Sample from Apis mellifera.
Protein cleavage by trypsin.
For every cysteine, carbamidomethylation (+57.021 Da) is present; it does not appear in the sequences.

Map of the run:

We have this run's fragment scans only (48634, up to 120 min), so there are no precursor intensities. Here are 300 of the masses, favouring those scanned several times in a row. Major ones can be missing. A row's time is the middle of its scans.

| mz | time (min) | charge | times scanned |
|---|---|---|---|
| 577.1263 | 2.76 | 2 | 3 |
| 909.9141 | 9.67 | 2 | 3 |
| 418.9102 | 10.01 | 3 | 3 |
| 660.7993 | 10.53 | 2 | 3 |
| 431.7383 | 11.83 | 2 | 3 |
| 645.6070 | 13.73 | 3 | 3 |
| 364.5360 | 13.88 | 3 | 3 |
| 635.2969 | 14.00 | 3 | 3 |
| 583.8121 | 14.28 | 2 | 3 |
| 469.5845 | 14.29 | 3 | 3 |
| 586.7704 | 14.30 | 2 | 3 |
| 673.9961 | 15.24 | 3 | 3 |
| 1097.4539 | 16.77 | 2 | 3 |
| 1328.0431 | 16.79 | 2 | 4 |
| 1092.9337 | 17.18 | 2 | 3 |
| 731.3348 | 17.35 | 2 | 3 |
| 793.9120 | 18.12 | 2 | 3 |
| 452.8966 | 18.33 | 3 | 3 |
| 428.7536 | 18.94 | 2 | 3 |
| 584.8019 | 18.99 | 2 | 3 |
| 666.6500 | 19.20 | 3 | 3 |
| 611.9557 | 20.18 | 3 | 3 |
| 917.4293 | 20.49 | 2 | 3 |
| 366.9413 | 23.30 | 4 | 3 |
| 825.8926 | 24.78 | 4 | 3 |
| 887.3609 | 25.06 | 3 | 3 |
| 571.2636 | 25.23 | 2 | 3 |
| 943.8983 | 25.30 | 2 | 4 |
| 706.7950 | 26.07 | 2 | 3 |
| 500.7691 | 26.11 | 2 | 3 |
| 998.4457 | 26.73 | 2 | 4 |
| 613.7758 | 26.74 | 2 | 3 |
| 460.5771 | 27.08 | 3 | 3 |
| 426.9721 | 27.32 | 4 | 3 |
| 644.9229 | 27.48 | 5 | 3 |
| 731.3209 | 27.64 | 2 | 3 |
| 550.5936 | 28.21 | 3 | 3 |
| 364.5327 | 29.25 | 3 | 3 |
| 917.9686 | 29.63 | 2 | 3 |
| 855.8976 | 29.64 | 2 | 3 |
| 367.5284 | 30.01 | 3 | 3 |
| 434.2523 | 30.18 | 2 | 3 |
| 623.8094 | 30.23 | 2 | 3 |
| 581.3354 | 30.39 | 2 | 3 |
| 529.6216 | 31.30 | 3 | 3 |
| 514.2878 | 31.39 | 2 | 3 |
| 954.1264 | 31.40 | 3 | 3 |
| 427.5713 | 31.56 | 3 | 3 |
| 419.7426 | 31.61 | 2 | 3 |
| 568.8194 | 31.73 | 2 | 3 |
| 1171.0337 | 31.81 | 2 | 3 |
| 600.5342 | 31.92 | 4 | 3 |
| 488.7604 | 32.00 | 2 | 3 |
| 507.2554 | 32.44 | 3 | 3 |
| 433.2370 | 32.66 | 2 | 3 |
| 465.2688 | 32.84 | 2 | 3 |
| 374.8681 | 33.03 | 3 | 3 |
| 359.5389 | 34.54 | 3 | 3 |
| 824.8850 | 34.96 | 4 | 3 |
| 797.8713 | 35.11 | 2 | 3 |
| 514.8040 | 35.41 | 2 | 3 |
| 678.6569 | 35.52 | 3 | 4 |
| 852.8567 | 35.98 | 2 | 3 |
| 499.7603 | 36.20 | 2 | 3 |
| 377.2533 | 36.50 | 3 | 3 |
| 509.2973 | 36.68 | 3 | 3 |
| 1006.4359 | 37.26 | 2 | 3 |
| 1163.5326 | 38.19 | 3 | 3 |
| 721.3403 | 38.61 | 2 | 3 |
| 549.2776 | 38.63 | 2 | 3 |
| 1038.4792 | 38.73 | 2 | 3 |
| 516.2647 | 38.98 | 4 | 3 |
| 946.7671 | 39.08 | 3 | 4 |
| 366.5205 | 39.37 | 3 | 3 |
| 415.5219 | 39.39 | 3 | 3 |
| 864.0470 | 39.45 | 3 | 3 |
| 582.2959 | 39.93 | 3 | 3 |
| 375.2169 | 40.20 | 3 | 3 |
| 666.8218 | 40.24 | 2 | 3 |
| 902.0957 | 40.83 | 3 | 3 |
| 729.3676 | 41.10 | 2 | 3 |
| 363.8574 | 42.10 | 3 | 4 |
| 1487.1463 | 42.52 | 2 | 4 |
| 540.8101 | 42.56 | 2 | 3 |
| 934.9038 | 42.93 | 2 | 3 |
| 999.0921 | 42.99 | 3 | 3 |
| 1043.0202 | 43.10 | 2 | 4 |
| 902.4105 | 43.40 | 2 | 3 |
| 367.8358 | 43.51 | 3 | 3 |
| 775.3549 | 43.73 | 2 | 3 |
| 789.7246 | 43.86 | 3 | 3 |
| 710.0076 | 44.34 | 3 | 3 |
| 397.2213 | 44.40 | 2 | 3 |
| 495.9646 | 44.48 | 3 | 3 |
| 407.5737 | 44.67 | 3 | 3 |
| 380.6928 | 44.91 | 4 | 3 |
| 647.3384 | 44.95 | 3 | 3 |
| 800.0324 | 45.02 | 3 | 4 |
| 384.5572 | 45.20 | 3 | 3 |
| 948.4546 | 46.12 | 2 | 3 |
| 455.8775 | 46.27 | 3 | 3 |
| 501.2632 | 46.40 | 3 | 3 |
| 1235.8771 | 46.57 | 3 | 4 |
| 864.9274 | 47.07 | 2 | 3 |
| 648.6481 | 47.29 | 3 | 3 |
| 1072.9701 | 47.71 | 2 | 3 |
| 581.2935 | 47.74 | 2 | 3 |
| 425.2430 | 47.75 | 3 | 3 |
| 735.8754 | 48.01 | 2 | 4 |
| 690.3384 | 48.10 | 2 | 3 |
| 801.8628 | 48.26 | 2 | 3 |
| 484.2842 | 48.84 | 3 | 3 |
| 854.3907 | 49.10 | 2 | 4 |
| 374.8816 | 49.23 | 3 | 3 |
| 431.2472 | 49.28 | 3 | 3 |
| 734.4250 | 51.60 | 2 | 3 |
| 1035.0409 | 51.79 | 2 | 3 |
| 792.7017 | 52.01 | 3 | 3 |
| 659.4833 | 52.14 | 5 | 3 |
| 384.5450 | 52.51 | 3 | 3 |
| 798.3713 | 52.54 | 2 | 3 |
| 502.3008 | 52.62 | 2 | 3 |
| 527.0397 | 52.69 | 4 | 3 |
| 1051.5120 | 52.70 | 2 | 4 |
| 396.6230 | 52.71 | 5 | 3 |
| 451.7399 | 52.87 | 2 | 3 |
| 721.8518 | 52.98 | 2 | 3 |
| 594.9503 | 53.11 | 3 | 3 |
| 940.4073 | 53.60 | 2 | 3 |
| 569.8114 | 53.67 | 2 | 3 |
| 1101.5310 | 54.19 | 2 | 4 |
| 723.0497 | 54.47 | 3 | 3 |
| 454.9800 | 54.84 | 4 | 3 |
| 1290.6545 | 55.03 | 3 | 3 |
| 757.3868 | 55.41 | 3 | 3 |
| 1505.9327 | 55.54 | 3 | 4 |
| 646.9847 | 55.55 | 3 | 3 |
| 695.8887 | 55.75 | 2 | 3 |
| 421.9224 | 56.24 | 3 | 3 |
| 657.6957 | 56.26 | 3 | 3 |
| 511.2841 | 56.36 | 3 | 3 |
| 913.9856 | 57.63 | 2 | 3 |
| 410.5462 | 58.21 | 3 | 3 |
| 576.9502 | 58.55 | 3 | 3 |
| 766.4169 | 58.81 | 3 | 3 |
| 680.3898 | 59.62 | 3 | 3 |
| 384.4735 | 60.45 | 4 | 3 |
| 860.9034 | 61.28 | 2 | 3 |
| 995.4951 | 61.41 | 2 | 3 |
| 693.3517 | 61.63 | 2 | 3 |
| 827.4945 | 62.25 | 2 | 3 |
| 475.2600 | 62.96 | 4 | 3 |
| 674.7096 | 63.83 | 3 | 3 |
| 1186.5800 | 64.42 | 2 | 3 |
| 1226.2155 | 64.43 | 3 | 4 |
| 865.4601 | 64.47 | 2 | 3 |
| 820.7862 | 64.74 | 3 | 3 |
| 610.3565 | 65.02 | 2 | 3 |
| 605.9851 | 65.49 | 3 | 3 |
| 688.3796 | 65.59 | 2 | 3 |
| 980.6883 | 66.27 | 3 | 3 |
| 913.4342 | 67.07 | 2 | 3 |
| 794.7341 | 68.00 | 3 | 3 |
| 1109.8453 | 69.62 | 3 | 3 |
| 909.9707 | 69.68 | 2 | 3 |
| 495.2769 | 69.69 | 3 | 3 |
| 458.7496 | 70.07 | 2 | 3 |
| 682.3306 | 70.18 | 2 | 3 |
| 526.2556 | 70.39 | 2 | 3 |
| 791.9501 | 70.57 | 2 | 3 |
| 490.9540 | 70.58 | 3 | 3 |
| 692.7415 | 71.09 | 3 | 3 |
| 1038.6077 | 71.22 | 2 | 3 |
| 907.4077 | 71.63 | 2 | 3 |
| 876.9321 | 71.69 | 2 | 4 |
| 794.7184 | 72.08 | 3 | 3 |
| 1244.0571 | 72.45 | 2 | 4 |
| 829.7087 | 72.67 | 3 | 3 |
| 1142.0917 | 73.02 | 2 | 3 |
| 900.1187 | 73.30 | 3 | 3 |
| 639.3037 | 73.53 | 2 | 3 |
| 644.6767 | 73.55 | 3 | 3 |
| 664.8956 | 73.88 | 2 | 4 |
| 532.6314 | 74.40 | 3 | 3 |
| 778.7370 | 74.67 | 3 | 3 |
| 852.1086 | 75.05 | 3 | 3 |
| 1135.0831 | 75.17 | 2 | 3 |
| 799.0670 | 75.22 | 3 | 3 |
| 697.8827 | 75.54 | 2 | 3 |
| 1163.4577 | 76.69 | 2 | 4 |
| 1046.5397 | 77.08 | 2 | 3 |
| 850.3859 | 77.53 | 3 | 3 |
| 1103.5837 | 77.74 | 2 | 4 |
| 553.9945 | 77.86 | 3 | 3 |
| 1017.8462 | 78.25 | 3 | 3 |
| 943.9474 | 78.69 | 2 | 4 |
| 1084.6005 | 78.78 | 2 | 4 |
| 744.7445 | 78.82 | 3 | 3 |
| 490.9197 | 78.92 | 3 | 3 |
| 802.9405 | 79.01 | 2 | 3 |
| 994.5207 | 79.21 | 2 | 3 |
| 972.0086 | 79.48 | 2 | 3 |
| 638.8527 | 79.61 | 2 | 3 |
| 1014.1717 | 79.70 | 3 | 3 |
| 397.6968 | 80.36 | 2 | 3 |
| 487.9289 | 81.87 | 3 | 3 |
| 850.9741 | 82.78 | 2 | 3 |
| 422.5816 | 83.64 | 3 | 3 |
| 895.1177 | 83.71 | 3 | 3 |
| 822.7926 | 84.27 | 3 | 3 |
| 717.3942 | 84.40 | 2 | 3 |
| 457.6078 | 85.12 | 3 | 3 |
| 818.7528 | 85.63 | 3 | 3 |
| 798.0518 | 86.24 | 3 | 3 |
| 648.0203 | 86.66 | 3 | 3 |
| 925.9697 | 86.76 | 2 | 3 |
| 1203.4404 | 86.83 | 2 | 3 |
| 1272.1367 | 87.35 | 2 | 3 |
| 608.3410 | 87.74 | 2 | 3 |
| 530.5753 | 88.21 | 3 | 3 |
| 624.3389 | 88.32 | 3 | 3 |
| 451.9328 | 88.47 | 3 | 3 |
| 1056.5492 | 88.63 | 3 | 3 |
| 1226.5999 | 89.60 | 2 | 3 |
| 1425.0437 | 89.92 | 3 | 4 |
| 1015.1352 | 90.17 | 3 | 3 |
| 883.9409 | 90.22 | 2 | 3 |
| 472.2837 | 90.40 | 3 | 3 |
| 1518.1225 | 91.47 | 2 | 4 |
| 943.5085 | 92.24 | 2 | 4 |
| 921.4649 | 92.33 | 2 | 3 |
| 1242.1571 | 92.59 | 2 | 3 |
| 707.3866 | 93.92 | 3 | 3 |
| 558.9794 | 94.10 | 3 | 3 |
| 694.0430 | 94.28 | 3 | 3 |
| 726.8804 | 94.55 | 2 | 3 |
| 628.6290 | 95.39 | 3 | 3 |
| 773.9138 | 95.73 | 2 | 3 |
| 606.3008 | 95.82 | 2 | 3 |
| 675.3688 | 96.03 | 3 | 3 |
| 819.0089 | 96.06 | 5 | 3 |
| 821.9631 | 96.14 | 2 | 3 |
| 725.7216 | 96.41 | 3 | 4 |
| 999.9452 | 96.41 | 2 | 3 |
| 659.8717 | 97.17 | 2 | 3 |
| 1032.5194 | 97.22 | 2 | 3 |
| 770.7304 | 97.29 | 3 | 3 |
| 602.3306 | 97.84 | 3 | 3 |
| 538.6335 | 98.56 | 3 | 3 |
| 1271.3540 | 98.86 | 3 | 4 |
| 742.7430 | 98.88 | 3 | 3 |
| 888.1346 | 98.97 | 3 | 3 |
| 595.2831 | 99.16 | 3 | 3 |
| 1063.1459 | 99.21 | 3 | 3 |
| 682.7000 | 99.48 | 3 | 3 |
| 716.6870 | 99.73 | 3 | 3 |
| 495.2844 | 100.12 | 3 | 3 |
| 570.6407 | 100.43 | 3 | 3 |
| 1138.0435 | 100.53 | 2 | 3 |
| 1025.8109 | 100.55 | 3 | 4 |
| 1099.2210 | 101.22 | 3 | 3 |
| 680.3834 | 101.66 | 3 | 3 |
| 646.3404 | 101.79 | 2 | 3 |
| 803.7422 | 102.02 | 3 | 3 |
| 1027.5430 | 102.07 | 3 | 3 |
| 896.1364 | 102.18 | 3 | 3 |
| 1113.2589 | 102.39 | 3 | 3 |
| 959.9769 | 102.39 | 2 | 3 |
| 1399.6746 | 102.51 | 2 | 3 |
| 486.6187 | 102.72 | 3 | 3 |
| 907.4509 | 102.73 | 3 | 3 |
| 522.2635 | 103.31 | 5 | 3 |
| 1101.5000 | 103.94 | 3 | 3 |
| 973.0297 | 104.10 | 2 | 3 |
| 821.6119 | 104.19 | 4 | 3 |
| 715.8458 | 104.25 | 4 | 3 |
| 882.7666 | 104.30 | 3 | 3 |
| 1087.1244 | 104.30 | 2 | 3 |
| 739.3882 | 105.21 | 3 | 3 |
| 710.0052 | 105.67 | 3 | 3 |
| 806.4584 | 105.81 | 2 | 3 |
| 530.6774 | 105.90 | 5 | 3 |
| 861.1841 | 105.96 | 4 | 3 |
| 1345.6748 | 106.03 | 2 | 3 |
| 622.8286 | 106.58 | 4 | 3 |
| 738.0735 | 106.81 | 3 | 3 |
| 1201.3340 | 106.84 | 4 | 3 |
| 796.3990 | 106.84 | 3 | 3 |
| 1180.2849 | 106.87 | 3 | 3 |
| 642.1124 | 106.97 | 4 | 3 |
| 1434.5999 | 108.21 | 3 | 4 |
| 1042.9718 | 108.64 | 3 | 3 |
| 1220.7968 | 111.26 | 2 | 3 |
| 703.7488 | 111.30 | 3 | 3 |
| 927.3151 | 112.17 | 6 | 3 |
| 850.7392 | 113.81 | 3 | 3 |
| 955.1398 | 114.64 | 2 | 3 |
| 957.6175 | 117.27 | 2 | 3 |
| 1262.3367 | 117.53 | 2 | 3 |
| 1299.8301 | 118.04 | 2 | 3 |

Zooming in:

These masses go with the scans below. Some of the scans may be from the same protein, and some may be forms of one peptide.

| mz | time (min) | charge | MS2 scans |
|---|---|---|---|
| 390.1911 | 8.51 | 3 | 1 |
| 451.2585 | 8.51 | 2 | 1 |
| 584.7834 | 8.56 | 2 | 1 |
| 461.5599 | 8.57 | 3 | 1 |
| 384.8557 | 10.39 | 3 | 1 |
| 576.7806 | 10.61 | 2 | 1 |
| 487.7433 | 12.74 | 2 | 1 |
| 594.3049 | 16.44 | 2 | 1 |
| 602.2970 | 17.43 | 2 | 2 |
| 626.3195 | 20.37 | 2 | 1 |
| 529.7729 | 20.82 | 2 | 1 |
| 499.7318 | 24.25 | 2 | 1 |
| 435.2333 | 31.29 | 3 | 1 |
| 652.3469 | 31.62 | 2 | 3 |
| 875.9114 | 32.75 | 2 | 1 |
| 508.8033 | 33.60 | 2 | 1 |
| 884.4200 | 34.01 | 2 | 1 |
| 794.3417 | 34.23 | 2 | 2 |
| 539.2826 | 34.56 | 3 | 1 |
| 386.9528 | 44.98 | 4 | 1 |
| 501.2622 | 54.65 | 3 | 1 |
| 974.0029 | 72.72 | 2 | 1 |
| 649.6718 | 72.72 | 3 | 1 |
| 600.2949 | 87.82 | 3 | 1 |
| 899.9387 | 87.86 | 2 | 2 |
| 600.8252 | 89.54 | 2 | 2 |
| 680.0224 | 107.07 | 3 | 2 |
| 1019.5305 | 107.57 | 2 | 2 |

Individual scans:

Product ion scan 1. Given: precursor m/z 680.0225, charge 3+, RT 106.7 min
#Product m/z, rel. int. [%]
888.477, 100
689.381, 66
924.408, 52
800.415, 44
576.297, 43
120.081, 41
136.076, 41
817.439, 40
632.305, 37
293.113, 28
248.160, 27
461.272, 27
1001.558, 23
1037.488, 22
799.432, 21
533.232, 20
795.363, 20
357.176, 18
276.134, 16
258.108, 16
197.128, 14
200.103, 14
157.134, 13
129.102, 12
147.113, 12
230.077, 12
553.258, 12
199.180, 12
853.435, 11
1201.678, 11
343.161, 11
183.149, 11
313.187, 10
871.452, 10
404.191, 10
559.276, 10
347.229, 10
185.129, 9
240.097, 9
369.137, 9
Ion assignments: 147.113 y1 +K | 248.160 y2 +T | 347.229 y3 +V | 461.272 y4 +N | 576.297 y5 +D | 689.381 y6 +L | 817.439 y7 +Q | 888.477 y8 +A | 1001.558 y9 +L | 276.134 b2 +FQ | 404.191 b3 +Q | 533.232 b4 +E | 632.305 b5 +V | 795.363 b6 +Y | 924.408 b7 +E | 1037.488 b8 +L | 129.102 y1-H2O | 559.276 y5-NH3 | 799.432 y7-H2O | 800.415 y7-NH3 | 871.452 y8-NH3 | 157.134 int. LA-CO | 185.129 int. LA | 200.103 int. AQ | 230.077 int. DN | 240.097 int. QE-H2O | 258.108 int. QE | 293.113 int. YE | 313.187 int. LAQ | 343.161 int. LDN | 357.176 int. QEV | 120.081 imm. F | 136.076 imm. Y
Call: FQQEVYELLAQLDNVTK (99%)
From: Paramyosin (LOC409787, A0A7M7L7D3)

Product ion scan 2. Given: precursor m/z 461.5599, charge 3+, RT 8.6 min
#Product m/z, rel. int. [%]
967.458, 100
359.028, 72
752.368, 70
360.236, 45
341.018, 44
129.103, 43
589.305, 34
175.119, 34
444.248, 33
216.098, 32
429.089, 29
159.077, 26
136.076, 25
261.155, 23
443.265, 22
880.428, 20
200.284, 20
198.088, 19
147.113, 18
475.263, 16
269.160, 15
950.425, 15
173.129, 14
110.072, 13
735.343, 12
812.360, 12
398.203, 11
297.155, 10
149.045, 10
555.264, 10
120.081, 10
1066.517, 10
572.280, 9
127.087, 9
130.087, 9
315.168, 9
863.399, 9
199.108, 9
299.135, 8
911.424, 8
Ion assignments: 175.119 y1 +R | 360.236 y3 +GK | 475.263 y4 +D | 589.305 y5 +N | 752.368 y6 +Y | 880.428 y7 +Q | 967.458 y8 +S | 159.077 b2 +TG | 216.098 b3 +G | 572.280 y5-NH3 | 735.343 y6-NH3 | 863.399 y7-NH3 | 950.425 y8-NH3 | 198.088 b3-H2O | 299.135 b4-H2O | 398.203 b5-H2O | 297.155 int. VSQ-H2O | 315.168 int. VSQ | 136.076 imm. Y
Call: TGGTVSQYNDGKR (99%)
From: Protein LSM14 homolog A isoform X1 (LOC410015, A0A7M7R3W9)

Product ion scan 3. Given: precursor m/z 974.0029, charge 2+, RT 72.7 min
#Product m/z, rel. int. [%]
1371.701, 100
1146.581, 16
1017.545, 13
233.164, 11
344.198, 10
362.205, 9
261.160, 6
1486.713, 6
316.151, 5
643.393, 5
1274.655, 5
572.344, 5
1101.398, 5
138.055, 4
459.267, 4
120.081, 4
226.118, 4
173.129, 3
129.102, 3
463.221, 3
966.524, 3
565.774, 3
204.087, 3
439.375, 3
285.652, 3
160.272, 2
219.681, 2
Ion assignments: 459.267 y4 | 572.344 y5 +L | 643.393 y6 +A | 1017.545 y9 +CTI | 1146.581 y10 +E | 1274.655 y11 +Q | 1371.701 y12 +P | 1486.713 y13 +D | 261.160 b2 +LF | 362.205 b3 +T | 344.198 b3-H2O | 233.164 a2 | 226.118 int. PQ | 316.151 int. TVD | 120.081 imm. F
Call: LFTVDPQECTIALANVR (99%)
From: Protein LSM14 homolog A isoform X1 (LOC410015, A0A7M7R3W9)

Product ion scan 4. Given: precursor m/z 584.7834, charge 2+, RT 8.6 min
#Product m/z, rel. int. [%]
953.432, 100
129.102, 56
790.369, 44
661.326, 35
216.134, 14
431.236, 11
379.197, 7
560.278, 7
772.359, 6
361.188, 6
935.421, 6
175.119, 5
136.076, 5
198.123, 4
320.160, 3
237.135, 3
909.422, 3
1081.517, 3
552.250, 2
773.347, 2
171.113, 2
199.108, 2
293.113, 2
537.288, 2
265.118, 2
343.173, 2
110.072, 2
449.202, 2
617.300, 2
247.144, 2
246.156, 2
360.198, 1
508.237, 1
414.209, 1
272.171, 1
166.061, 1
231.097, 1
Ion assignments: 175.119 y1 +R | 246.156 y2 +A | 360.198 y3 +N | 431.236 y4 +A | 560.278 y5 +E | 661.326 y6 +T | 790.369 y7 +E | 953.432 y8 +Y | 1081.517 y9 +K | 216.134 b2 +SK | 379.197 b3 +Y | 508.237 b4 +E | 343.173 y3-NH3 | 414.209 y4-NH3 | 772.359 y7-H2O | 773.347 y7-NH3 | 935.421 y8-H2O | 198.123 b2-H2O | 199.108 b2-NH3 | 361.188 b3-H2O | 231.097 int. ET | 265.118 int. YE-CO | 293.113 int. YE | 136.076 imm. Y
Call: SKYETEANAR (99%)
From: Paramyosin (LOC409787, A0A7M7L7D3)

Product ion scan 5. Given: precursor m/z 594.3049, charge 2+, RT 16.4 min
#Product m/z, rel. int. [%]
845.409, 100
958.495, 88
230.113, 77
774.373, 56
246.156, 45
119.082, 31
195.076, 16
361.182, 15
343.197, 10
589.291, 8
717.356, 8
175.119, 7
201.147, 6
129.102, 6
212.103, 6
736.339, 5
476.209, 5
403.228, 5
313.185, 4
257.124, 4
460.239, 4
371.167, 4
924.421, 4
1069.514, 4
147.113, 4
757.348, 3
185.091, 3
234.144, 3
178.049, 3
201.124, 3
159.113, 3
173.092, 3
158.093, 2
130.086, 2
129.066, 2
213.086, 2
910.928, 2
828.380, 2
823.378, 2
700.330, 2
Ion assignments: 175.119 y1 +R | 246.156 y2 +A | 361.182 y3 +D | 476.209 y4 +D | 589.291 y5 +L | 717.356 y6 +Q | 774.373 y7 +G | 845.409 y8 +A | 958.495 y9 +I | 230.113 b2 +TQ | 343.197 b3 +I | 158.093 y1-NH3 | 700.330 y6-NH3 | 757.348 y7-NH3 | 828.380 y8-NH3 | 212.103 b2-H2O | 213.086 b2-NH3 | 129.066 int. AG | 257.124 int. AGQ | 313.185 int. QIA
Call: TQIAGQLDDAR (99%)
From: Paramyosin (LOC409787, A0A7M7L7D3)

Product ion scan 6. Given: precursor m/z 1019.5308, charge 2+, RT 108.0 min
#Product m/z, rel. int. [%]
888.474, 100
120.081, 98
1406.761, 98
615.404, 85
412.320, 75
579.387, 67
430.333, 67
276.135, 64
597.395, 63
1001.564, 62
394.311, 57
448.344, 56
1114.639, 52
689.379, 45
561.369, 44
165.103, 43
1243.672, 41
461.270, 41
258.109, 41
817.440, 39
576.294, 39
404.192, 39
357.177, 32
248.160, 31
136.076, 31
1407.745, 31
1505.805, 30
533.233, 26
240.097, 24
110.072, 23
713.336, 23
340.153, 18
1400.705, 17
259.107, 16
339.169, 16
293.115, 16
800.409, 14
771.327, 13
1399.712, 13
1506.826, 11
The same neutral mass as scan 1, at another charge. Shared peaks include that scan's b4, y2, y4, y5, y6, y7, y8 and y9.
Ion assignments: 248.160 y2 +TK | 461.270 y4 +NV | 576.294 y5 +D | 689.379 y6 +L | 817.440 y7 +Q | 888.474 y8 +A | 1001.564 y9 +L | 1114.639 y10 +L | 1243.672 y11 +E | 1406.761 y12 +Y | 1505.805 y13 +V | 276.135 b2 +FQ | 404.192 b3 +Q | 533.233 b4 +E | 800.409 y7-NH3 | 259.107 b2-NH3 | 240.097 int. QE-H2O | 258.109 int. QE | 357.177 int. QEV | 120.081 imm. F | 136.076 imm. Y
Call: FQQEVYELLAQLDNVTK (99%)
From: Paramyosin (LOC409787, A0A7M7L7D3)

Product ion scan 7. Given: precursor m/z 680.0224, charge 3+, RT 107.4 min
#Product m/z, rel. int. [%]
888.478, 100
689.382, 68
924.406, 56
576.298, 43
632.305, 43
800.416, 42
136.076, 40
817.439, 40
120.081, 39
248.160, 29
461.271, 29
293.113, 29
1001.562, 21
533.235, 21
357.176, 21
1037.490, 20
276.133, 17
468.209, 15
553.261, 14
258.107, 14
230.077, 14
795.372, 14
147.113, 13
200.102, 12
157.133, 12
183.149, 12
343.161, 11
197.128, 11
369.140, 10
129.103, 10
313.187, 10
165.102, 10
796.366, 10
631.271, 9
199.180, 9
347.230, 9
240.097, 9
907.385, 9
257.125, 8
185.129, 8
The same precursor as scan 1. Recurring here: that scan's y2, y3, y4, y5, y6, y7, y8 and y9.
Ion assignments: 147.113 y1 +K | 248.160 y2 +T | 347.230 y3 +V | 461.271 y4 +N | 576.298 y5 +D | 689.382 y6 +L | 817.439 y7 +Q | 888.478 y8 +A | 1001.562 y9 +L | 276.133 b2 +FQ | 533.235 b4 +QE | 632.305 b5 +V | 795.372 b6 +Y | 924.406 b7 +E | 1037.490 b8 +L | 129.103 y1-H2O | 800.416 y7-NH3 | 907.385 b7-NH3 | 157.133 int. LA-CO | 185.129 int. LA | 200.102 int. AQ | 230.077 int. DN | 240.097 int. QE-H2O | 257.125 int. QQ | 258.107 int. QE | 293.113 int. YE | 313.187 int. LAQ | 343.161 int. LDN | 357.176 int. QEV | 120.081 imm. F | 136.076 imm. Y
Call: FQQEVYELLAQLDNVTK (99%)
From: Paramyosin (LOC409787, A0A7M7L7D3)

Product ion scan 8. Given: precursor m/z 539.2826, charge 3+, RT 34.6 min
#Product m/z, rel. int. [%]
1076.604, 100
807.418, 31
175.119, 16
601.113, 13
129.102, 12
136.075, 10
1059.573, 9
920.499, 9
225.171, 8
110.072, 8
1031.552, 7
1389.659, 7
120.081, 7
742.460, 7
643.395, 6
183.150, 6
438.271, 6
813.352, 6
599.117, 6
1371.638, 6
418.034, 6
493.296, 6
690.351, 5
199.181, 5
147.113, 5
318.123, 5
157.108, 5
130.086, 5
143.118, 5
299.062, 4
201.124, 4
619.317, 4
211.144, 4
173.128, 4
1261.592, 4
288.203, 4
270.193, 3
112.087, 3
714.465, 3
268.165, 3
Ion assignments: 175.119 y1 +R | 288.203 y2 +L | 1031.552 y8 | 1261.592 y10 +DD | 1389.659 y11 +Q | 157.108 y1-H2O | 1371.638 y11-H2O | 199.181 a2 | 112.087 imm. R-NH3
Call: LLQDDLESERELR (90%)
From: Paramyosin (LOC409787, A0A7M7L7D3)
Probable second peptide in the scan: RIPLYVCR, charge 2, m/z 538.81; its peaks: 270.193 b2 | 643.395 b5 | 742.460 b6 | 807.418 y6 | 920.499 y7

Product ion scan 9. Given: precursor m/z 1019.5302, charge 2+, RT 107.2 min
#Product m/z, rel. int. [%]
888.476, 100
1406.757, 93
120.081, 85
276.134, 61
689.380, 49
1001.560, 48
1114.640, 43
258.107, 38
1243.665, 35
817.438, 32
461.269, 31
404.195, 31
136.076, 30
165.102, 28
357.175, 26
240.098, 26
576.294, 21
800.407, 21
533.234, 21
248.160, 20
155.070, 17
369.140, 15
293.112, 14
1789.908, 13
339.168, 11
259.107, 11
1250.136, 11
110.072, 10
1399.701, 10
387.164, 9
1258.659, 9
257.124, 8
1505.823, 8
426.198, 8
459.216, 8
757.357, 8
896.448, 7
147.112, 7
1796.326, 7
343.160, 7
The same neutral mass as scan 1, at another charge and at about the same time. Recurring here: scan 1's y1, y2, y4, y5, y6, y7, y8 and y9.
Ion assignments: 147.112 y1 +K | 248.160 y2 +T | 461.269 y4 +NV | 576.294 y5 +D | 689.380 y6 +L | 817.438 y7 +Q | 888.476 y8 +A | 1001.560 y9 +L | 1114.640 y10 +L | 1406.757 y12 +YE | 1505.823 y13 +V | 276.134 b2 +FQ | 404.195 b3 +Q | 533.234 b4 +E | 800.407 y7-NH3 | 259.107 b2-NH3 | 387.164 b3-NH3 | 240.098 int. QE-H2O | 257.124 int. QQ | 258.107 int. QE | 293.112 int. YE | 339.168 int. QEV-H2O | 343.160 int. LDN | 357.175 int. QEV | 120.081 imm. F | 136.076 imm. Y
Call: FQQEVYELLAQLDNVTK (99%)
From: Paramyosin (LOC409787, A0A7M7L7D3)

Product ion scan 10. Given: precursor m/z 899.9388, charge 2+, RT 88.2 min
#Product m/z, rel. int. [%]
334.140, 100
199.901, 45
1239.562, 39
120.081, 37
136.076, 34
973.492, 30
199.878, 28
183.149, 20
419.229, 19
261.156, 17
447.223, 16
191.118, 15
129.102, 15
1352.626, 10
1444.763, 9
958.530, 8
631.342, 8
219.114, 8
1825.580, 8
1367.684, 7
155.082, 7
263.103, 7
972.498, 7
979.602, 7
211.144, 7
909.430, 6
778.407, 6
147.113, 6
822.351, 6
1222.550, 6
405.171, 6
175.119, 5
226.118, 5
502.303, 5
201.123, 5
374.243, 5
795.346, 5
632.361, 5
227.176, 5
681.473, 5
Ion assignments: 147.113 y1 +K | 261.156 y2 +N | 374.243 y3 +I | 502.303 y4 +Q | 631.342 y5 +E | 778.407 y6 +F | 1239.562 y10 | 1352.626 y11 +I | 219.114 b2 +AF | 334.140 b3 +D | 447.223 b4 +L | 129.102 y1-H2O | 1222.550 y10-NH3 | 191.118 a2 | 419.229 a4 | 201.123 int. IS | 227.176 int. LI | 263.103 int. FD | 120.081 imm. F
Call: AFDLISNEMFEQINK (99%)
From: Complex III subunit 9 (100578782, A0A7M7LT84)

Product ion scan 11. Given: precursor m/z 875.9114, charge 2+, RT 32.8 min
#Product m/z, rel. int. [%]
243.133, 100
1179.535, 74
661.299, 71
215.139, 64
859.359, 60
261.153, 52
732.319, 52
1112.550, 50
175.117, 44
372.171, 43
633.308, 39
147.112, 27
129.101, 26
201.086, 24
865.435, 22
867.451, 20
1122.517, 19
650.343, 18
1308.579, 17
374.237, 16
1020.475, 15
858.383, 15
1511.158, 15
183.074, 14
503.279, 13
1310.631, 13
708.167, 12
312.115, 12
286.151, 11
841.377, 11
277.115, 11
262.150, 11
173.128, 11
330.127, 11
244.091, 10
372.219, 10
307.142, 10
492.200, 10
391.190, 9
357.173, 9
Ion assignments: 147.112 y1 +K | 261.153 y2 +N | 374.237 y3 +I | 503.279 y4 +E | 650.343 y5 +F | 865.435 y7 +SQ | 1122.517 y10 +GAE | 1179.535 y11 +G | 1308.579 y12 +E | 243.133 b2 +LE | 372.171 b3 +E | 129.101 y1-H2O | 633.308 y5-NH3 | 215.139 a2 | 244.091 int. EGG | 312.115 int. EEA-H2O | 330.127 int. EEA | 357.173 int. EIN
Call: LEEAEGGAESQFEINK (99%)
From: Paramyosin (LOC409787, A0A7M7L7D3)

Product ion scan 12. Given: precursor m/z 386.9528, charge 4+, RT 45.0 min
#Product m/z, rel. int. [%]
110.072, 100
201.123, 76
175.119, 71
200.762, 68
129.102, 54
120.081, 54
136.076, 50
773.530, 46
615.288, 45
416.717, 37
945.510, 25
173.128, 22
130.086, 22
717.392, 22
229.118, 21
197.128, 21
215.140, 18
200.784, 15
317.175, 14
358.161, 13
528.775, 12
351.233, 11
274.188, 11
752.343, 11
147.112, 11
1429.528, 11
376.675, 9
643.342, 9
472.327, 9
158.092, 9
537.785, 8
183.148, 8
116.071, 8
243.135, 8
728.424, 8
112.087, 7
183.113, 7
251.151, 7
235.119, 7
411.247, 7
Ion assignments: 175.119 y1 +R | 416.717 y6++ | 945.510 y7 +L | 537.785 y8++ +E | 229.118 b2 +DL | 358.161 b3 +E | 158.092 y1-NH3 | 528.775 y8-H2O++ | 201.123 a2 | 112.087 imm. R-NH3
Call: DLELELDEEKRR (99%)
From: a variant or close relative of Paramyosin (LOC409787, A0A7M7L7D3)

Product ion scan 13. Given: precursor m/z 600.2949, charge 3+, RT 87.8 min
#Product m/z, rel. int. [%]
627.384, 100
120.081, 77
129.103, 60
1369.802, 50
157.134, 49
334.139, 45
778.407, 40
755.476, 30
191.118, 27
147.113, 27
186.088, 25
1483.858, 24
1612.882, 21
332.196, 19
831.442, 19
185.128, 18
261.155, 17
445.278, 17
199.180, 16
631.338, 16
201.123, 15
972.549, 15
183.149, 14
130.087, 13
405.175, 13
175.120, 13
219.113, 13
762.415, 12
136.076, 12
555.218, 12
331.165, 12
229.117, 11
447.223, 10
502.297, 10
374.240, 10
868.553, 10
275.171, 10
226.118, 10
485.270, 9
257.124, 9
Same neutral mass as scan 10, in a different charge state and at about the same time. The peaks in common include that scan's b3, b4, y1, y2, y3, y4, y5 and y6.
Ion assignments: 147.113 y1 +K | 261.155 y2 +N | 374.240 y3 +I | 502.297 y4 +Q | 631.338 y5 +E | 778.407 y6 +F | 219.113 b2 +AF | 334.139 b3 +D | 447.223 b4 +L | 129.103 y1-H2O | 130.087 y1-NH3 | 485.270 y4-NH3 | 191.118 a2 | 405.175 int. FEQ | 120.081 imm. F
Call: AFDLISNEMFEQINK (99%)
From: Complex III subunit 9 (100578782, A0A7M7LT84)

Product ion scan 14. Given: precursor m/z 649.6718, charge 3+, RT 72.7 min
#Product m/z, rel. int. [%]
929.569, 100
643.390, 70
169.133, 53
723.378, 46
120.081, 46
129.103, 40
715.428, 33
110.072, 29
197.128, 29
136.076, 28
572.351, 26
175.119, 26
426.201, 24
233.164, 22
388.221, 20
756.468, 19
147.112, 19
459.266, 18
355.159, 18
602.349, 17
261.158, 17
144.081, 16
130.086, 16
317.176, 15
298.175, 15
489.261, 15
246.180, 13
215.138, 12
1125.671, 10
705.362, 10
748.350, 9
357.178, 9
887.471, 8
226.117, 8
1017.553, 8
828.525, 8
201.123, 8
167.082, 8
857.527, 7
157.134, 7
Same neutral mass as scan 3, at another charge and at about the same time. Shared peaks include scan 3's b2, y4, y5, y6 and y9.
Ion assignments: 175.119 y1 +R | 459.266 y4 +ANV | 572.351 y5 +L | 643.390 y6 +A | 756.468 y7 +I | 857.527 y8 +T | 1017.553 y9 +C | 261.158 b2 +LF | 233.164 a2 | 355.159 int. PQE | 120.081 imm. F
Call: LFTVDPQECTIALANVR (99%)
From: Protein LSM14 homolog A isoform X1 (LOC410015, A0A7M7R3W9)

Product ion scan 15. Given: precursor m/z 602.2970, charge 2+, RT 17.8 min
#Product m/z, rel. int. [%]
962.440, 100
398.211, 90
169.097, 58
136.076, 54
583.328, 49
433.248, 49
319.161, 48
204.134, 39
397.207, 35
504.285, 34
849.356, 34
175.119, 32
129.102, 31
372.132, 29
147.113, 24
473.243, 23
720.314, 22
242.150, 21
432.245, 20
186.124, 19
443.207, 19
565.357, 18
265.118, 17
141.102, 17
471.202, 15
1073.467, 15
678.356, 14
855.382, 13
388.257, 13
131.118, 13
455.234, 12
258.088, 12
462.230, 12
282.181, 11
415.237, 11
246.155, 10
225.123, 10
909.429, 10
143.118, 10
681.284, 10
Ion assignments: 175.119 y1 +R | 246.155 y2 +A | 462.230 y4 +SE | 720.314 y6 +EE | 849.356 y7 +E | 962.440 y8 +L | 242.150 b2 +IQ | 1073.467 y9-NH3 | 225.123 b2-NH3
Call: IQLEEESEAR (99%)
From: Paramyosin (LOC409787, A0A7M7L7D3)

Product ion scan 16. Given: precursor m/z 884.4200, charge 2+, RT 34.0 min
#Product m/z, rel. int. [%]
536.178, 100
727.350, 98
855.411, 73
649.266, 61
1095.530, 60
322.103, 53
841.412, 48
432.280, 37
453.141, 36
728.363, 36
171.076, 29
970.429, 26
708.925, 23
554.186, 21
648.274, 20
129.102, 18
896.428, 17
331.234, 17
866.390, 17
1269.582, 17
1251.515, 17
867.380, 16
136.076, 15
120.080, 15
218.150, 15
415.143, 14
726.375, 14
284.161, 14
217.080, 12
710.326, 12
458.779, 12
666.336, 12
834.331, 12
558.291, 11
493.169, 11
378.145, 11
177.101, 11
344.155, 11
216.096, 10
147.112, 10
Ion assignments: 147.112 y1 +K | 666.336 y5 | 896.428 y7 +TE | 1095.530 y9 +AQ | 217.080 b2 +SE | 129.102 y1-H2O | 415.143 b4-NH3 | 136.076 imm. Y
Call: SESQQIAQTELNEYK (55%) or none of these (45%)
From: Centromere-associated protein E isoform X1 (LOC409243, A0A7M7MLM5), if the peptide is right

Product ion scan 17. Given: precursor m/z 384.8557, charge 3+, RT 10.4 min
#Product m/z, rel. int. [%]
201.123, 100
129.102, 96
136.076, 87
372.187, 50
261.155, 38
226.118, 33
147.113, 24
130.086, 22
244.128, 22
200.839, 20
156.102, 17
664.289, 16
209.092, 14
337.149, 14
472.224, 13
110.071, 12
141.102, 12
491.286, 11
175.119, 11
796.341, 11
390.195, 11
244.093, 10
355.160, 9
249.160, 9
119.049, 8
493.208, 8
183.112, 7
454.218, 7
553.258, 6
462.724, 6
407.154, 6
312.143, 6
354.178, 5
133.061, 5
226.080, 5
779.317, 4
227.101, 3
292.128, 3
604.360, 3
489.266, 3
Ion assignments: 147.113 y1 +K | 261.155 y2 +N | 390.195 y3 +E | 553.258 y4 +Y | 796.341 y6 +DQ | 462.724 y7++ +K | 129.102 y1-H2O | 130.086 y1-NH3 | 244.128 y2-NH3 | 372.187 y3-H2O | 664.289 y5-NH3 | 779.317 y6-NH3 | 201.123 a2 | 244.093 int. DQ | 292.128 int. QY | 407.154 int. DQY | 136.076 imm. Y
Call: DIKDQYENK (99%)
From: Complex III subunit 9 (100578782, A0A7M7LT84)

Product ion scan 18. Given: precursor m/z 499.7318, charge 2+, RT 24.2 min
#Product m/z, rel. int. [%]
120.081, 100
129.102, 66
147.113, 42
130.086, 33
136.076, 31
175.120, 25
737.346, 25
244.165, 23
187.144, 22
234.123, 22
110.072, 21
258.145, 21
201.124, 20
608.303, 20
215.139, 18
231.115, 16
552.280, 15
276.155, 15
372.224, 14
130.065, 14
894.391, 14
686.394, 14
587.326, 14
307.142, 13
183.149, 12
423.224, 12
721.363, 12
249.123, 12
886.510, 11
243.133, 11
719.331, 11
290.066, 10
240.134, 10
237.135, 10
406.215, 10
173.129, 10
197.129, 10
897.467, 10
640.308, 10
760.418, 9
Ion assignments: 147.113 y1 +K | 276.155 y2 +E | 423.224 y3 +F | 608.303 y5 +NA | 737.346 y6 +E | 129.102 y1-H2O | 130.086 y1-NH3 | 258.145 y2-H2O | 719.331 y6-H2O | 234.123 a2 | 120.081 imm. F
Call: NFENAFEK (95%)
From: Mitochondrial import receptor subunit TOM70 (726081, A0A7M7FYV5)

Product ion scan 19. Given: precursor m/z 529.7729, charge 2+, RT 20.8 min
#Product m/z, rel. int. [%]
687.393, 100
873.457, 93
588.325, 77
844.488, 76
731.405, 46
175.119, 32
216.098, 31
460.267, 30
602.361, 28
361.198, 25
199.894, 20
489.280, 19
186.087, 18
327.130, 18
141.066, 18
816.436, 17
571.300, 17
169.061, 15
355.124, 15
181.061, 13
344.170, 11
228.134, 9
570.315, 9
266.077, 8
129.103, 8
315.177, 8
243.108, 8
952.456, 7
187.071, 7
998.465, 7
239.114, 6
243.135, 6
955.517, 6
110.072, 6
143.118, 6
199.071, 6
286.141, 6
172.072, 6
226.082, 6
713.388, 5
Ion assignments: 175.119 y1 +R | 361.198 y2 +W | 460.267 y3 +V | 588.325 y4 +Q | 687.393 y5 +V | 816.436 y6 +E | 873.457 y7 +G | 186.087 b2 +AN | 243.108 b3 +G | 344.170 y2-NH3 | 570.315 y4-H2O | 571.300 y4-NH3 | 169.061 b2-NH3 | 226.082 b3-NH3 | 355.124 b4-NH3 | 172.072 int. NG | 187.071 int. GE | 228.134 int. VQ | 286.141 int. GEV
Call: ANGEVQVWR (99%)
From: Paramyosin (LOC409787, A0A7M7L7D3)
Probable second peptide in the scan: SQLELSQVR, charge 2, m/z 530.29; its peaks: 216.098 b2 | 489.280 y4 | 602.361 y5 | 731.405 y6 | 844.488 y7

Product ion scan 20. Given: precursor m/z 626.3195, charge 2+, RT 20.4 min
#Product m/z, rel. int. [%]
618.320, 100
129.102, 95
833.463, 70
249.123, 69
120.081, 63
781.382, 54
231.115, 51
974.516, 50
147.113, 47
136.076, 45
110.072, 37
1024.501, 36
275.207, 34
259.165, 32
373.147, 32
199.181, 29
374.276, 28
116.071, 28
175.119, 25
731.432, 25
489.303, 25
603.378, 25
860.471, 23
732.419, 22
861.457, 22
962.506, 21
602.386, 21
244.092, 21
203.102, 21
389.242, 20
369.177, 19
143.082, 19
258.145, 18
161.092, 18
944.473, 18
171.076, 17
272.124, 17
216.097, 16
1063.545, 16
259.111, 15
Ion assignments: 147.113 y1 +K | 389.242 y3 +LE | 603.378 y5 +TL | 732.419 y6 +E | 833.463 y7 +T | 962.506 y8 +E | 1063.545 y9 +T | 129.102 y1-H2O | 258.145 y2-H2O | 171.076 b2-H2O | 272.124 b3-H2O | 161.092 a2
Call: STTETETLLEK (99%)
From: Mitochondrial import receptor subunit TOM70 (726081, A0A7M7FYV5)

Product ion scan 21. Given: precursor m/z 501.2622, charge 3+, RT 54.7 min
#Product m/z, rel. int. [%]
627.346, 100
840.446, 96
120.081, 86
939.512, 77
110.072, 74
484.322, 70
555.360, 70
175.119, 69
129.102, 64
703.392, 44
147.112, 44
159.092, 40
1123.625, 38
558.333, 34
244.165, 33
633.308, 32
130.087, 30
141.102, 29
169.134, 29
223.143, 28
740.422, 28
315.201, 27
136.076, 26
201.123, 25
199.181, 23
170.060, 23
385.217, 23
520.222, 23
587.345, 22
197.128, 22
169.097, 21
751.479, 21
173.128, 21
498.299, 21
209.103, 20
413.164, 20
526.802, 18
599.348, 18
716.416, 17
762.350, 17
Ion assignments: 147.112 y1 +K | 520.222 y4 +DEE | 633.308 y5 +L | 762.350 y6 +E | 385.217 b3 +IRD | 498.299 b4 +L | 627.346 b5 +E | 740.422 b6 +L | 129.102 y1-H2O | 130.087 y1-NH3 | 599.348 a5
Call: IRDLELELDEEK (99%)
From: a variant or close relative of Paramyosin (LOC409787, A0A7M7L7D3)

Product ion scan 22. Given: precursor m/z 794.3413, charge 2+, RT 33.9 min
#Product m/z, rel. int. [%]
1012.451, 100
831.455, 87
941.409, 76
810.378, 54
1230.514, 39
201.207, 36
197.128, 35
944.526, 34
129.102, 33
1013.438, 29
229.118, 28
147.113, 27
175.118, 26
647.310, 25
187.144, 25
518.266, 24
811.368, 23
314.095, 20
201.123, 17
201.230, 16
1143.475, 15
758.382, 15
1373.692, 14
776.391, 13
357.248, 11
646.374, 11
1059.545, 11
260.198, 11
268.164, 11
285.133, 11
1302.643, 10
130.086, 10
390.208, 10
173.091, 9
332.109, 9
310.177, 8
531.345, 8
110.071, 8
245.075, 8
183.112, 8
Ion assignments: 175.118 y1 +R | 390.208 y3 +SQ | 518.266 y4 +Q | 647.310 y5 +E | 810.378 y6 +Y | 941.409 y7 +M | 1012.451 y8 +A | 1143.475 y9 +M | 1230.514 y10 +S | 229.118 b2 +LD | 201.123 a2 | 245.075 int. DE | 314.095 int. DES-H2O | 332.109 int. DES
Call: LDESMAMYEQSQR (99%)
From: Paramyosin (LOC409787, A0A7M7L7D3)
Probable second peptide in the scan: ITAENDLGQDSAIIK, charge 2, m/z 794.41; its peaks: 147.113 y1 | 260.198 y2 | 531.345 y5 | 646.374 y6 | 831.455 y8 | 1302.643 y12 | 1373.692 y13

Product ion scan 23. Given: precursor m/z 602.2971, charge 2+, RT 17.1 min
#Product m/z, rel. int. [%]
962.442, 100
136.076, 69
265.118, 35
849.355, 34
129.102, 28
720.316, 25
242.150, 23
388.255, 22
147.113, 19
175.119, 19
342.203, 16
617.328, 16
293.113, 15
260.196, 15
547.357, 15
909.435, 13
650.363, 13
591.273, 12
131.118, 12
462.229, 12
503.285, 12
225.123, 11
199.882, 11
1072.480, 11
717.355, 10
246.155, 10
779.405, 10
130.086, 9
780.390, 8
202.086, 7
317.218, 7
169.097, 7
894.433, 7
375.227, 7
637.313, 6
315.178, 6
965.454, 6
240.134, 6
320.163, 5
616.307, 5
The same precursor as scan 15. Shared peaks include scan 15's b2, y1, y2, y4, y6, y7 and y8.
Ion assignments: 175.119 y1 +R | 246.155 y2 +A | 462.229 y4 +SE | 591.273 y5 +E | 720.316 y6 +E | 849.355 y7 +E | 962.442 y8 +L | 242.150 b2 +IQ | 1072.480 y9-H2O | 225.123 b2-NH3
Call: IQLEEESEAR (99%)
From: Paramyosin (LOC409787, A0A7M7L7D3)

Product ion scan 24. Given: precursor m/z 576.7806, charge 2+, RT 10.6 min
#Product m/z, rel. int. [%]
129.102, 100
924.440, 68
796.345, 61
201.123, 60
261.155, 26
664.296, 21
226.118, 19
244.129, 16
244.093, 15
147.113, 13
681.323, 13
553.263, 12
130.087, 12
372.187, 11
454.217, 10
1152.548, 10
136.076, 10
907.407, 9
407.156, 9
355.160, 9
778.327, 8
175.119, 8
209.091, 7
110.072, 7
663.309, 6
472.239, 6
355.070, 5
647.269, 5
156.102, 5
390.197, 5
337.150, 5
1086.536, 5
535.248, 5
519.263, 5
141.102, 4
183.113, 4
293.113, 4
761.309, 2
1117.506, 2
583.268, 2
The same neutral mass as scan 17, in a different charge state and at about the same time. The peaks in common include that scan's y1, y2, y3, y4 and y6.
Ion assignments: 147.113 y1 +K | 261.155 y2 +N | 390.197 y3 +E | 553.263 y4 +Y | 681.323 y5 +Q | 796.345 y6 +D | 924.440 y7 +K | 519.263 y8++ +I | 472.239 b4 | 129.102 y1-H2O | 130.087 y1-NH3 | 244.129 y2-NH3 | 372.187 y3-H2O | 535.248 y4-H2O | 663.309 y5-H2O | 664.296 y5-NH3 | 778.327 y6-H2O | 907.407 y7-NH3 | 583.268 b5-NH3 | 201.123 a2 | 1152.548 p | 244.093 int. DQ | 293.113 int. YE | 407.156 int. DQY | 136.076 imm. Y
Call: DIKDQYENK (99%)
From: Complex III subunit 9 (100578782, A0A7M7LT84)

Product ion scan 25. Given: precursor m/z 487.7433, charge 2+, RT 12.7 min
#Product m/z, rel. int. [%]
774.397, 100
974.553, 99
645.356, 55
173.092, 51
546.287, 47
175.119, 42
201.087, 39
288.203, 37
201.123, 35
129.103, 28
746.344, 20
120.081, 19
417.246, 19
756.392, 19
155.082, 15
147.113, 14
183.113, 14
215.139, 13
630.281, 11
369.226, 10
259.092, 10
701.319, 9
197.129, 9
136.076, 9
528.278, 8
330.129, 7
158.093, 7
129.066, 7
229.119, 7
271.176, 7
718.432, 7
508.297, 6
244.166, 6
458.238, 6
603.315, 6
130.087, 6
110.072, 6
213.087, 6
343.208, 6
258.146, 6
Ion assignments: 175.119 y1 +R | 288.203 y2 +L | 417.246 y3 +E | 546.287 y4 +E | 645.356 y5 +V | 774.397 y6 +E | 201.087 b2 +AE | 330.129 b3 +E | 158.093 y1-NH3 | 271.176 y2-NH3 | 528.278 y4-H2O | 756.392 y6-H2O | 173.092 a2 | 201.123 int. EV-CO | 229.119 int. EV | 259.092 int. EE
Call: AEEVEELR (99%)
From: Paramyosin (LOC409787, A0A7M7L7D3)

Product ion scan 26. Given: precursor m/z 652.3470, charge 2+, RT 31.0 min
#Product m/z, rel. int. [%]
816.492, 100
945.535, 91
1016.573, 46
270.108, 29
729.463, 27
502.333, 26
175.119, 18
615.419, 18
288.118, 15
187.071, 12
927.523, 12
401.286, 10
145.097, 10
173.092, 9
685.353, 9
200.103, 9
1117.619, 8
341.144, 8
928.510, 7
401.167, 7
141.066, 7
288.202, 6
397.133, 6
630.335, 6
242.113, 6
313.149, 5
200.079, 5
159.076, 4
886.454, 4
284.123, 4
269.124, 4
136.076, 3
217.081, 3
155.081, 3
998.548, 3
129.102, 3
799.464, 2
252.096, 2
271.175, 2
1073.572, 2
Ion assignments: 175.119 y1 +R | 288.202 y2 +I | 401.286 y3 +L | 502.333 y4 +T | 615.419 y5 +L | 729.463 y6 +N | 816.492 y7 +S | 945.535 y8 +E | 1016.573 y9 +A | 1117.619 y10 +T | 187.071 b2 +AD | 288.118 b3 +T | 271.175 y2-NH3 | 799.464 y7-NH3 | 927.523 y8-H2O | 928.510 y8-NH3 | 270.108 b3-H2O | 341.144 b4-H2O | 159.076 a2 | 145.097 int. TA-CO | 155.081 int. TA-H2O | 173.092 int. TA | 217.081 int. DT
Call: ADTAESNLTLIR (99%)
From: a variant or close relative of Paramyosin (LOC409787, A0A7M7L7D3)

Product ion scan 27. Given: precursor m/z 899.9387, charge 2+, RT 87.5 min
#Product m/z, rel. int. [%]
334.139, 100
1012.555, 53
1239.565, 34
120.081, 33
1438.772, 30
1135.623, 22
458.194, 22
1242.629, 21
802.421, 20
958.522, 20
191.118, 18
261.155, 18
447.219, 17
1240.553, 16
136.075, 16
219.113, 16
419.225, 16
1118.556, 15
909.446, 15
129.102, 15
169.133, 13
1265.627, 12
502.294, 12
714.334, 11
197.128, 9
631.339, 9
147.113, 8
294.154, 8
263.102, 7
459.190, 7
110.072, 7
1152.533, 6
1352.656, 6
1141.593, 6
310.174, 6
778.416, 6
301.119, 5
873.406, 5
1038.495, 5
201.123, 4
Same neutral mass as scan 13, at another charge and at about the same time. Recurring here: that scan's b2, b3, b4, y1, y2, y4 and y5.
Ion assignments: 147.113 y1 +K | 261.155 y2 +N | 502.294 y4 +QI | 631.339 y5 +E | 909.446 y7 +MF | 1038.495 y8 +E | 1152.533 y9 +N | 1239.565 y10 +S | 1352.656 y11 +I | 219.113 b2 +AF | 334.139 b3 +D | 447.219 b4 +L | 129.102 y1-H2O | 873.406 b8-NH3 | 191.118 a2 | 419.225 a4 | 201.123 int. IS | 263.102 int. FD | 120.081 imm. F
Call: AFDLISNEMFEQINK (99%)
From: Complex III subunit 9 (100578782, A0A7M7LT84)
Probable second peptide in the scan: FTIPVTEPLPSWSGIR, charge 2, m/z 900.49; its peaks: 802.421 y7 | 1012.555 y9 | 1141.593 y10 | 1438.772 y13

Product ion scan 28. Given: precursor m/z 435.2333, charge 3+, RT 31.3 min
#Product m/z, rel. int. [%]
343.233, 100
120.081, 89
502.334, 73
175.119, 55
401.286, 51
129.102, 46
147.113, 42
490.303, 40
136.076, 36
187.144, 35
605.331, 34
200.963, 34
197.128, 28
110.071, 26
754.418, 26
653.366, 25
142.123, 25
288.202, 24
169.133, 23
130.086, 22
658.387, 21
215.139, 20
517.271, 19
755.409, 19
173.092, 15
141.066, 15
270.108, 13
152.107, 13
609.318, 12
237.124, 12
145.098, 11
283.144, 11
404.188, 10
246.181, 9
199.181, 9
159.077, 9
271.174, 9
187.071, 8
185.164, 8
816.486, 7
Same neutral mass as scan 26, in a different charge state and at about the same time. The peaks in common include scan 26's b2, y1, y2, y3, y4 and y7.
Ion assignments: 175.119 y1 +R | 288.202 y2 +I | 401.286 y3 +L | 502.334 y4 +T | 816.486 y7 +SNL | 187.071 b2 +AD | 271.174 y2-NH3 | 270.108 b3-H2O | 159.077 a2
Call: ADTAESNLTLIR (99%)
From: a variant or close relative of Paramyosin (LOC409787, A0A7M7L7D3)

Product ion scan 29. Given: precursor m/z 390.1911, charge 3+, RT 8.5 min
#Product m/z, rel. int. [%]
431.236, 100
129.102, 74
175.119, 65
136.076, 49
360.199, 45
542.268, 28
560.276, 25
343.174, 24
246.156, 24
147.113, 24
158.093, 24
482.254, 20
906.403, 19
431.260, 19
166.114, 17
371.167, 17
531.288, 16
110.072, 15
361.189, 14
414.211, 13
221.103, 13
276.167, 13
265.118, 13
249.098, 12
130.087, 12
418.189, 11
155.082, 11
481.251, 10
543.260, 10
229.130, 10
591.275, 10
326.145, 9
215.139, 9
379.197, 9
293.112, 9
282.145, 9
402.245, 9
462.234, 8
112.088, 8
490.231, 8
The same neutral mass as scan 4, in a different charge state and at about the same time. Shared peaks include scan 4's b3, y1, y2, y3, y4 and y5.
Ion assignments: 175.119 y1 +R | 246.156 y2 +A | 360.199 y3 +N | 431.236 y4 +A | 560.276 y5 +E | 379.197 b3 +SKY | 158.093 y1-NH3 | 229.130 y2-NH3 | 343.174 y3-NH3 | 414.211 y4-NH3 | 542.268 y5-H2O | 361.189 b3-H2O | 490.231 b4-H2O | 591.275 b5-H2O | 265.118 int. YE-CO | 293.112 int. YE | 112.088 imm. R-NH3 | 136.076 imm. Y
Call: SKYETEANAR (99%)
From: Paramyosin (LOC409787, A0A7M7L7D3)

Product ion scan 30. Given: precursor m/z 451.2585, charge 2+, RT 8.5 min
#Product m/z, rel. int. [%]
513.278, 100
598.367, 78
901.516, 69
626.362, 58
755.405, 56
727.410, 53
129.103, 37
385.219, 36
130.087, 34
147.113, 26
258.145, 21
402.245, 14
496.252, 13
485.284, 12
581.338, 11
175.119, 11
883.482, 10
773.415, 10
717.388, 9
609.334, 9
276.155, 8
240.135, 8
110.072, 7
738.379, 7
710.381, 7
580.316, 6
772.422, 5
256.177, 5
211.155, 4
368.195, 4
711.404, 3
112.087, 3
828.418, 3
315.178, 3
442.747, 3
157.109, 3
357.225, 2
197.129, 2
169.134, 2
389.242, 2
Ion assignments: 147.113 y1 +K | 276.155 y2 +E | 389.242 y3 +L | 256.177 b2 +RV | 385.219 b3 +E | 513.278 b4 +Q | 626.362 b5 +L | 755.405 b6 +E | 129.103 y1-H2O | 130.087 y1-NH3 | 258.145 y2-H2O | 368.195 b3-NH3 | 496.252 b4-NH3 | 609.334 b5-NH3 | 738.379 b6-NH3 | 357.225 a3 | 485.284 a4 | 598.367 a5 | 727.410 a6 | 442.747 p-NH3++ | 901.516 p | 112.087 imm. R-NH3
Call: RVEQLEK (99%)
From: Paramyosin (LOC409787, A0A7M7L7D3)

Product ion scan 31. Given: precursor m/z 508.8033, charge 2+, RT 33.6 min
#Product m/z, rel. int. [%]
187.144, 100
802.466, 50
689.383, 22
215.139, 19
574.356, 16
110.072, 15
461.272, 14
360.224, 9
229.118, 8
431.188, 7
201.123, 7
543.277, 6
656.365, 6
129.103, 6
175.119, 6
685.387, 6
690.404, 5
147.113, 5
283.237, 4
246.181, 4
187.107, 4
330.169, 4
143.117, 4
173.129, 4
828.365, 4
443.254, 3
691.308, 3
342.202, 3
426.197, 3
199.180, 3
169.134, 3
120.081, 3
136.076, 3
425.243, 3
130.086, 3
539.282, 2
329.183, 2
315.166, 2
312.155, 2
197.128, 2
Ion assignments: 147.113 y1 +K | 246.181 y2 +V | 360.224 y3 +N | 461.272 y4 +T | 574.356 y5 +I | 689.383 y6 +D | 802.466 y7 +I | 215.139 b2 +TI | 443.254 b4 +ID | 129.103 y1-H2O | 130.086 y1-NH3 | 197.128 b2-H2O | 425.243 b4-H2O | 187.144 a2 | 201.123 int. ID-CO | 229.118 int. ID | 312.155 int. DIT-H2O | 315.166 int. TNV | 329.183 int. ITN | 330.169 int. DIT | 342.202 int. IID
Call: TIIDITNVK (99%)
From: Paramyosin (LOC409787, A0A7M7L7D3)

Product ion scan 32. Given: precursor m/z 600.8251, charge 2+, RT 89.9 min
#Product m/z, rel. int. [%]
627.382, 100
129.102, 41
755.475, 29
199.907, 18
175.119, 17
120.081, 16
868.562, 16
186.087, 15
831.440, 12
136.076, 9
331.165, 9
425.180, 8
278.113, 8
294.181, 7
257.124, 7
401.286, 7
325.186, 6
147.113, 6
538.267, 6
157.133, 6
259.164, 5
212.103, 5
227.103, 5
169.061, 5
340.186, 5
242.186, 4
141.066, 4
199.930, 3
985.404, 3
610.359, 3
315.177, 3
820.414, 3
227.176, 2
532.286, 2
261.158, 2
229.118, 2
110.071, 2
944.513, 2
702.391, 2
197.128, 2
Ion assignments: 147.113 y1 +K | 294.181 y2 +F | 831.440 y6 | 186.087 b2 +AN | 257.124 b3 +A | 129.102 y1-H2O | 169.061 b2-NH3 | 120.081 imm. F | 136.076 imm. Y
Call: ANALYNFIFK (99%)
From: Complex III subunit 9 (100578782, A0A7M7LT84)

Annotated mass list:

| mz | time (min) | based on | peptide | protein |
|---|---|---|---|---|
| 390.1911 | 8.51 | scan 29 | SKYETEANAR | Paramyosin (A0A7M7L7D3) |
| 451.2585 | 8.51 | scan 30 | RVEQLEK | Paramyosin (A0A7M7L7D3) |
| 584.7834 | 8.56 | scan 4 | SKYETEANAR | Paramyosin (A0A7M7L7D3) |
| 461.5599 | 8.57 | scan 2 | TGGTVSQYNDGKR | Protein LSM14 homolog A isoform X1 (A0A7M7R3W9) |
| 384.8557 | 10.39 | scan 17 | DIKDQYENK | Complex III subunit 9 (A0A7M7LT84) |
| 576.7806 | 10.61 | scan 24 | DIKDQYENK | Complex III subunit 9 (A0A7M7LT84) |
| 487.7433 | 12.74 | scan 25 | AEEVEELR | Paramyosin (A0A7M7L7D3) |
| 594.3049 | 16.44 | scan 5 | TQIAGQLDDAR | Paramyosin (A0A7M7L7D3) |
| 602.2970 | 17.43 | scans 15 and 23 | IQLEEESEAR | Paramyosin (A0A7M7L7D3) |
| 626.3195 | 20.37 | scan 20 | STTETETLLEK | Mitochondrial import receptor subunit TOM70 (A0A7M7FYV5) |
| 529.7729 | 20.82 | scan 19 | ANGEVQVWR | Paramyosin (A0A7M7L7D3) |
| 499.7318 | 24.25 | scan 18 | NFENAFEK | Mitochondrial import receptor subunit TOM70 (A0A7M7FYV5) |
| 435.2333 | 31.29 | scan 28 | ADTAESNLTLIR | a variant or close relative of Paramyosin (A0A7M7L7D3) |
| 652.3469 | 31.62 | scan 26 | ADTAESNLTLIR | a variant or close relative of Paramyosin (A0A7M7L7D3) |
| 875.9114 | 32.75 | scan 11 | LEEAEGGAESQFEINK | Paramyosin (A0A7M7L7D3) |
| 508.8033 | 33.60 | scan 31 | TIIDITNVK | Paramyosin (A0A7M7L7D3) |
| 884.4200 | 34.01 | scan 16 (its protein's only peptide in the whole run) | SESQQIAQTELNEYK (uncertain) | Centromere-associated protein E isoform X1 (A0A7M7MLM5), if the peptide is right (rests on one peptide) |
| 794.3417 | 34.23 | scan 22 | LDESMAMYEQSQR | Paramyosin (A0A7M7L7D3) |
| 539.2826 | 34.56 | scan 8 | LLQDDLESERELR | Paramyosin (A0A7M7L7D3) |
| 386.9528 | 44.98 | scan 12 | DLELELDEEKRR | a variant or close relative of Paramyosin (A0A7M7L7D3) |
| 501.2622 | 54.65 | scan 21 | IRDLELELDEEK | a variant or close relative of Paramyosin (A0A7M7L7D3) |
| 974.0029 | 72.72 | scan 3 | LFTVDPQECTIALANVR | Protein LSM14 homolog A isoform X1 (A0A7M7R3W9) |
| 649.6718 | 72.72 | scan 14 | LFTVDPQECTIALANVR | Protein LSM14 homolog A isoform X1 (A0A7M7R3W9) |
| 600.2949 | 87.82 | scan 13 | AFDLISNEMFEQINK | Complex III subunit 9 (A0A7M7LT84) |
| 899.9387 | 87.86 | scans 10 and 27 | AFDLISNEMFEQINK | Complex III subunit 9 (A0A7M7LT84) |
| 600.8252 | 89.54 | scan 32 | ANALYNFIFK | Complex III subunit 9 (A0A7M7LT84) |
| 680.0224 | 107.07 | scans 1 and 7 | FQQEVYELLAQLDNVTK | Paramyosin (A0A7M7L7D3) |
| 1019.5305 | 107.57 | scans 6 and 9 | FQQEVYELLAQLDNVTK | Paramyosin (A0A7M7L7D3) |

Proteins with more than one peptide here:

- Scans 1, 4, 5, 6, 7, 8, 9, 11, 12, 15, 19, 21, 22, 23, 25, 26, 28, 29, 30 and 31: 14 peptides of Paramyosin (LOC409787, A0A7M7L7D3) or of its close relatives.
- Scans 2, 3 and 14: 2 peptides of Protein LSM14 homolog A isoform X1 (LOC410015, A0A7M7R3W9). These scans cover residues 26-42 and 262-274 of its 509 residues.
- Scans 10, 13, 17, 24, 27 and 32: 3 peptides of Complex III subunit 9 (100578782, A0A7M7LT84). These scans cover residues 2-11, 30-44 and 50-58 of its 58 residues.
- Scans 18 and 20: 2 peptides of Mitochondrial import receptor subunit TOM70 (726081, A0A7M7FYV5). These scans cover residues 75-85 and 427-434 of its 576 residues.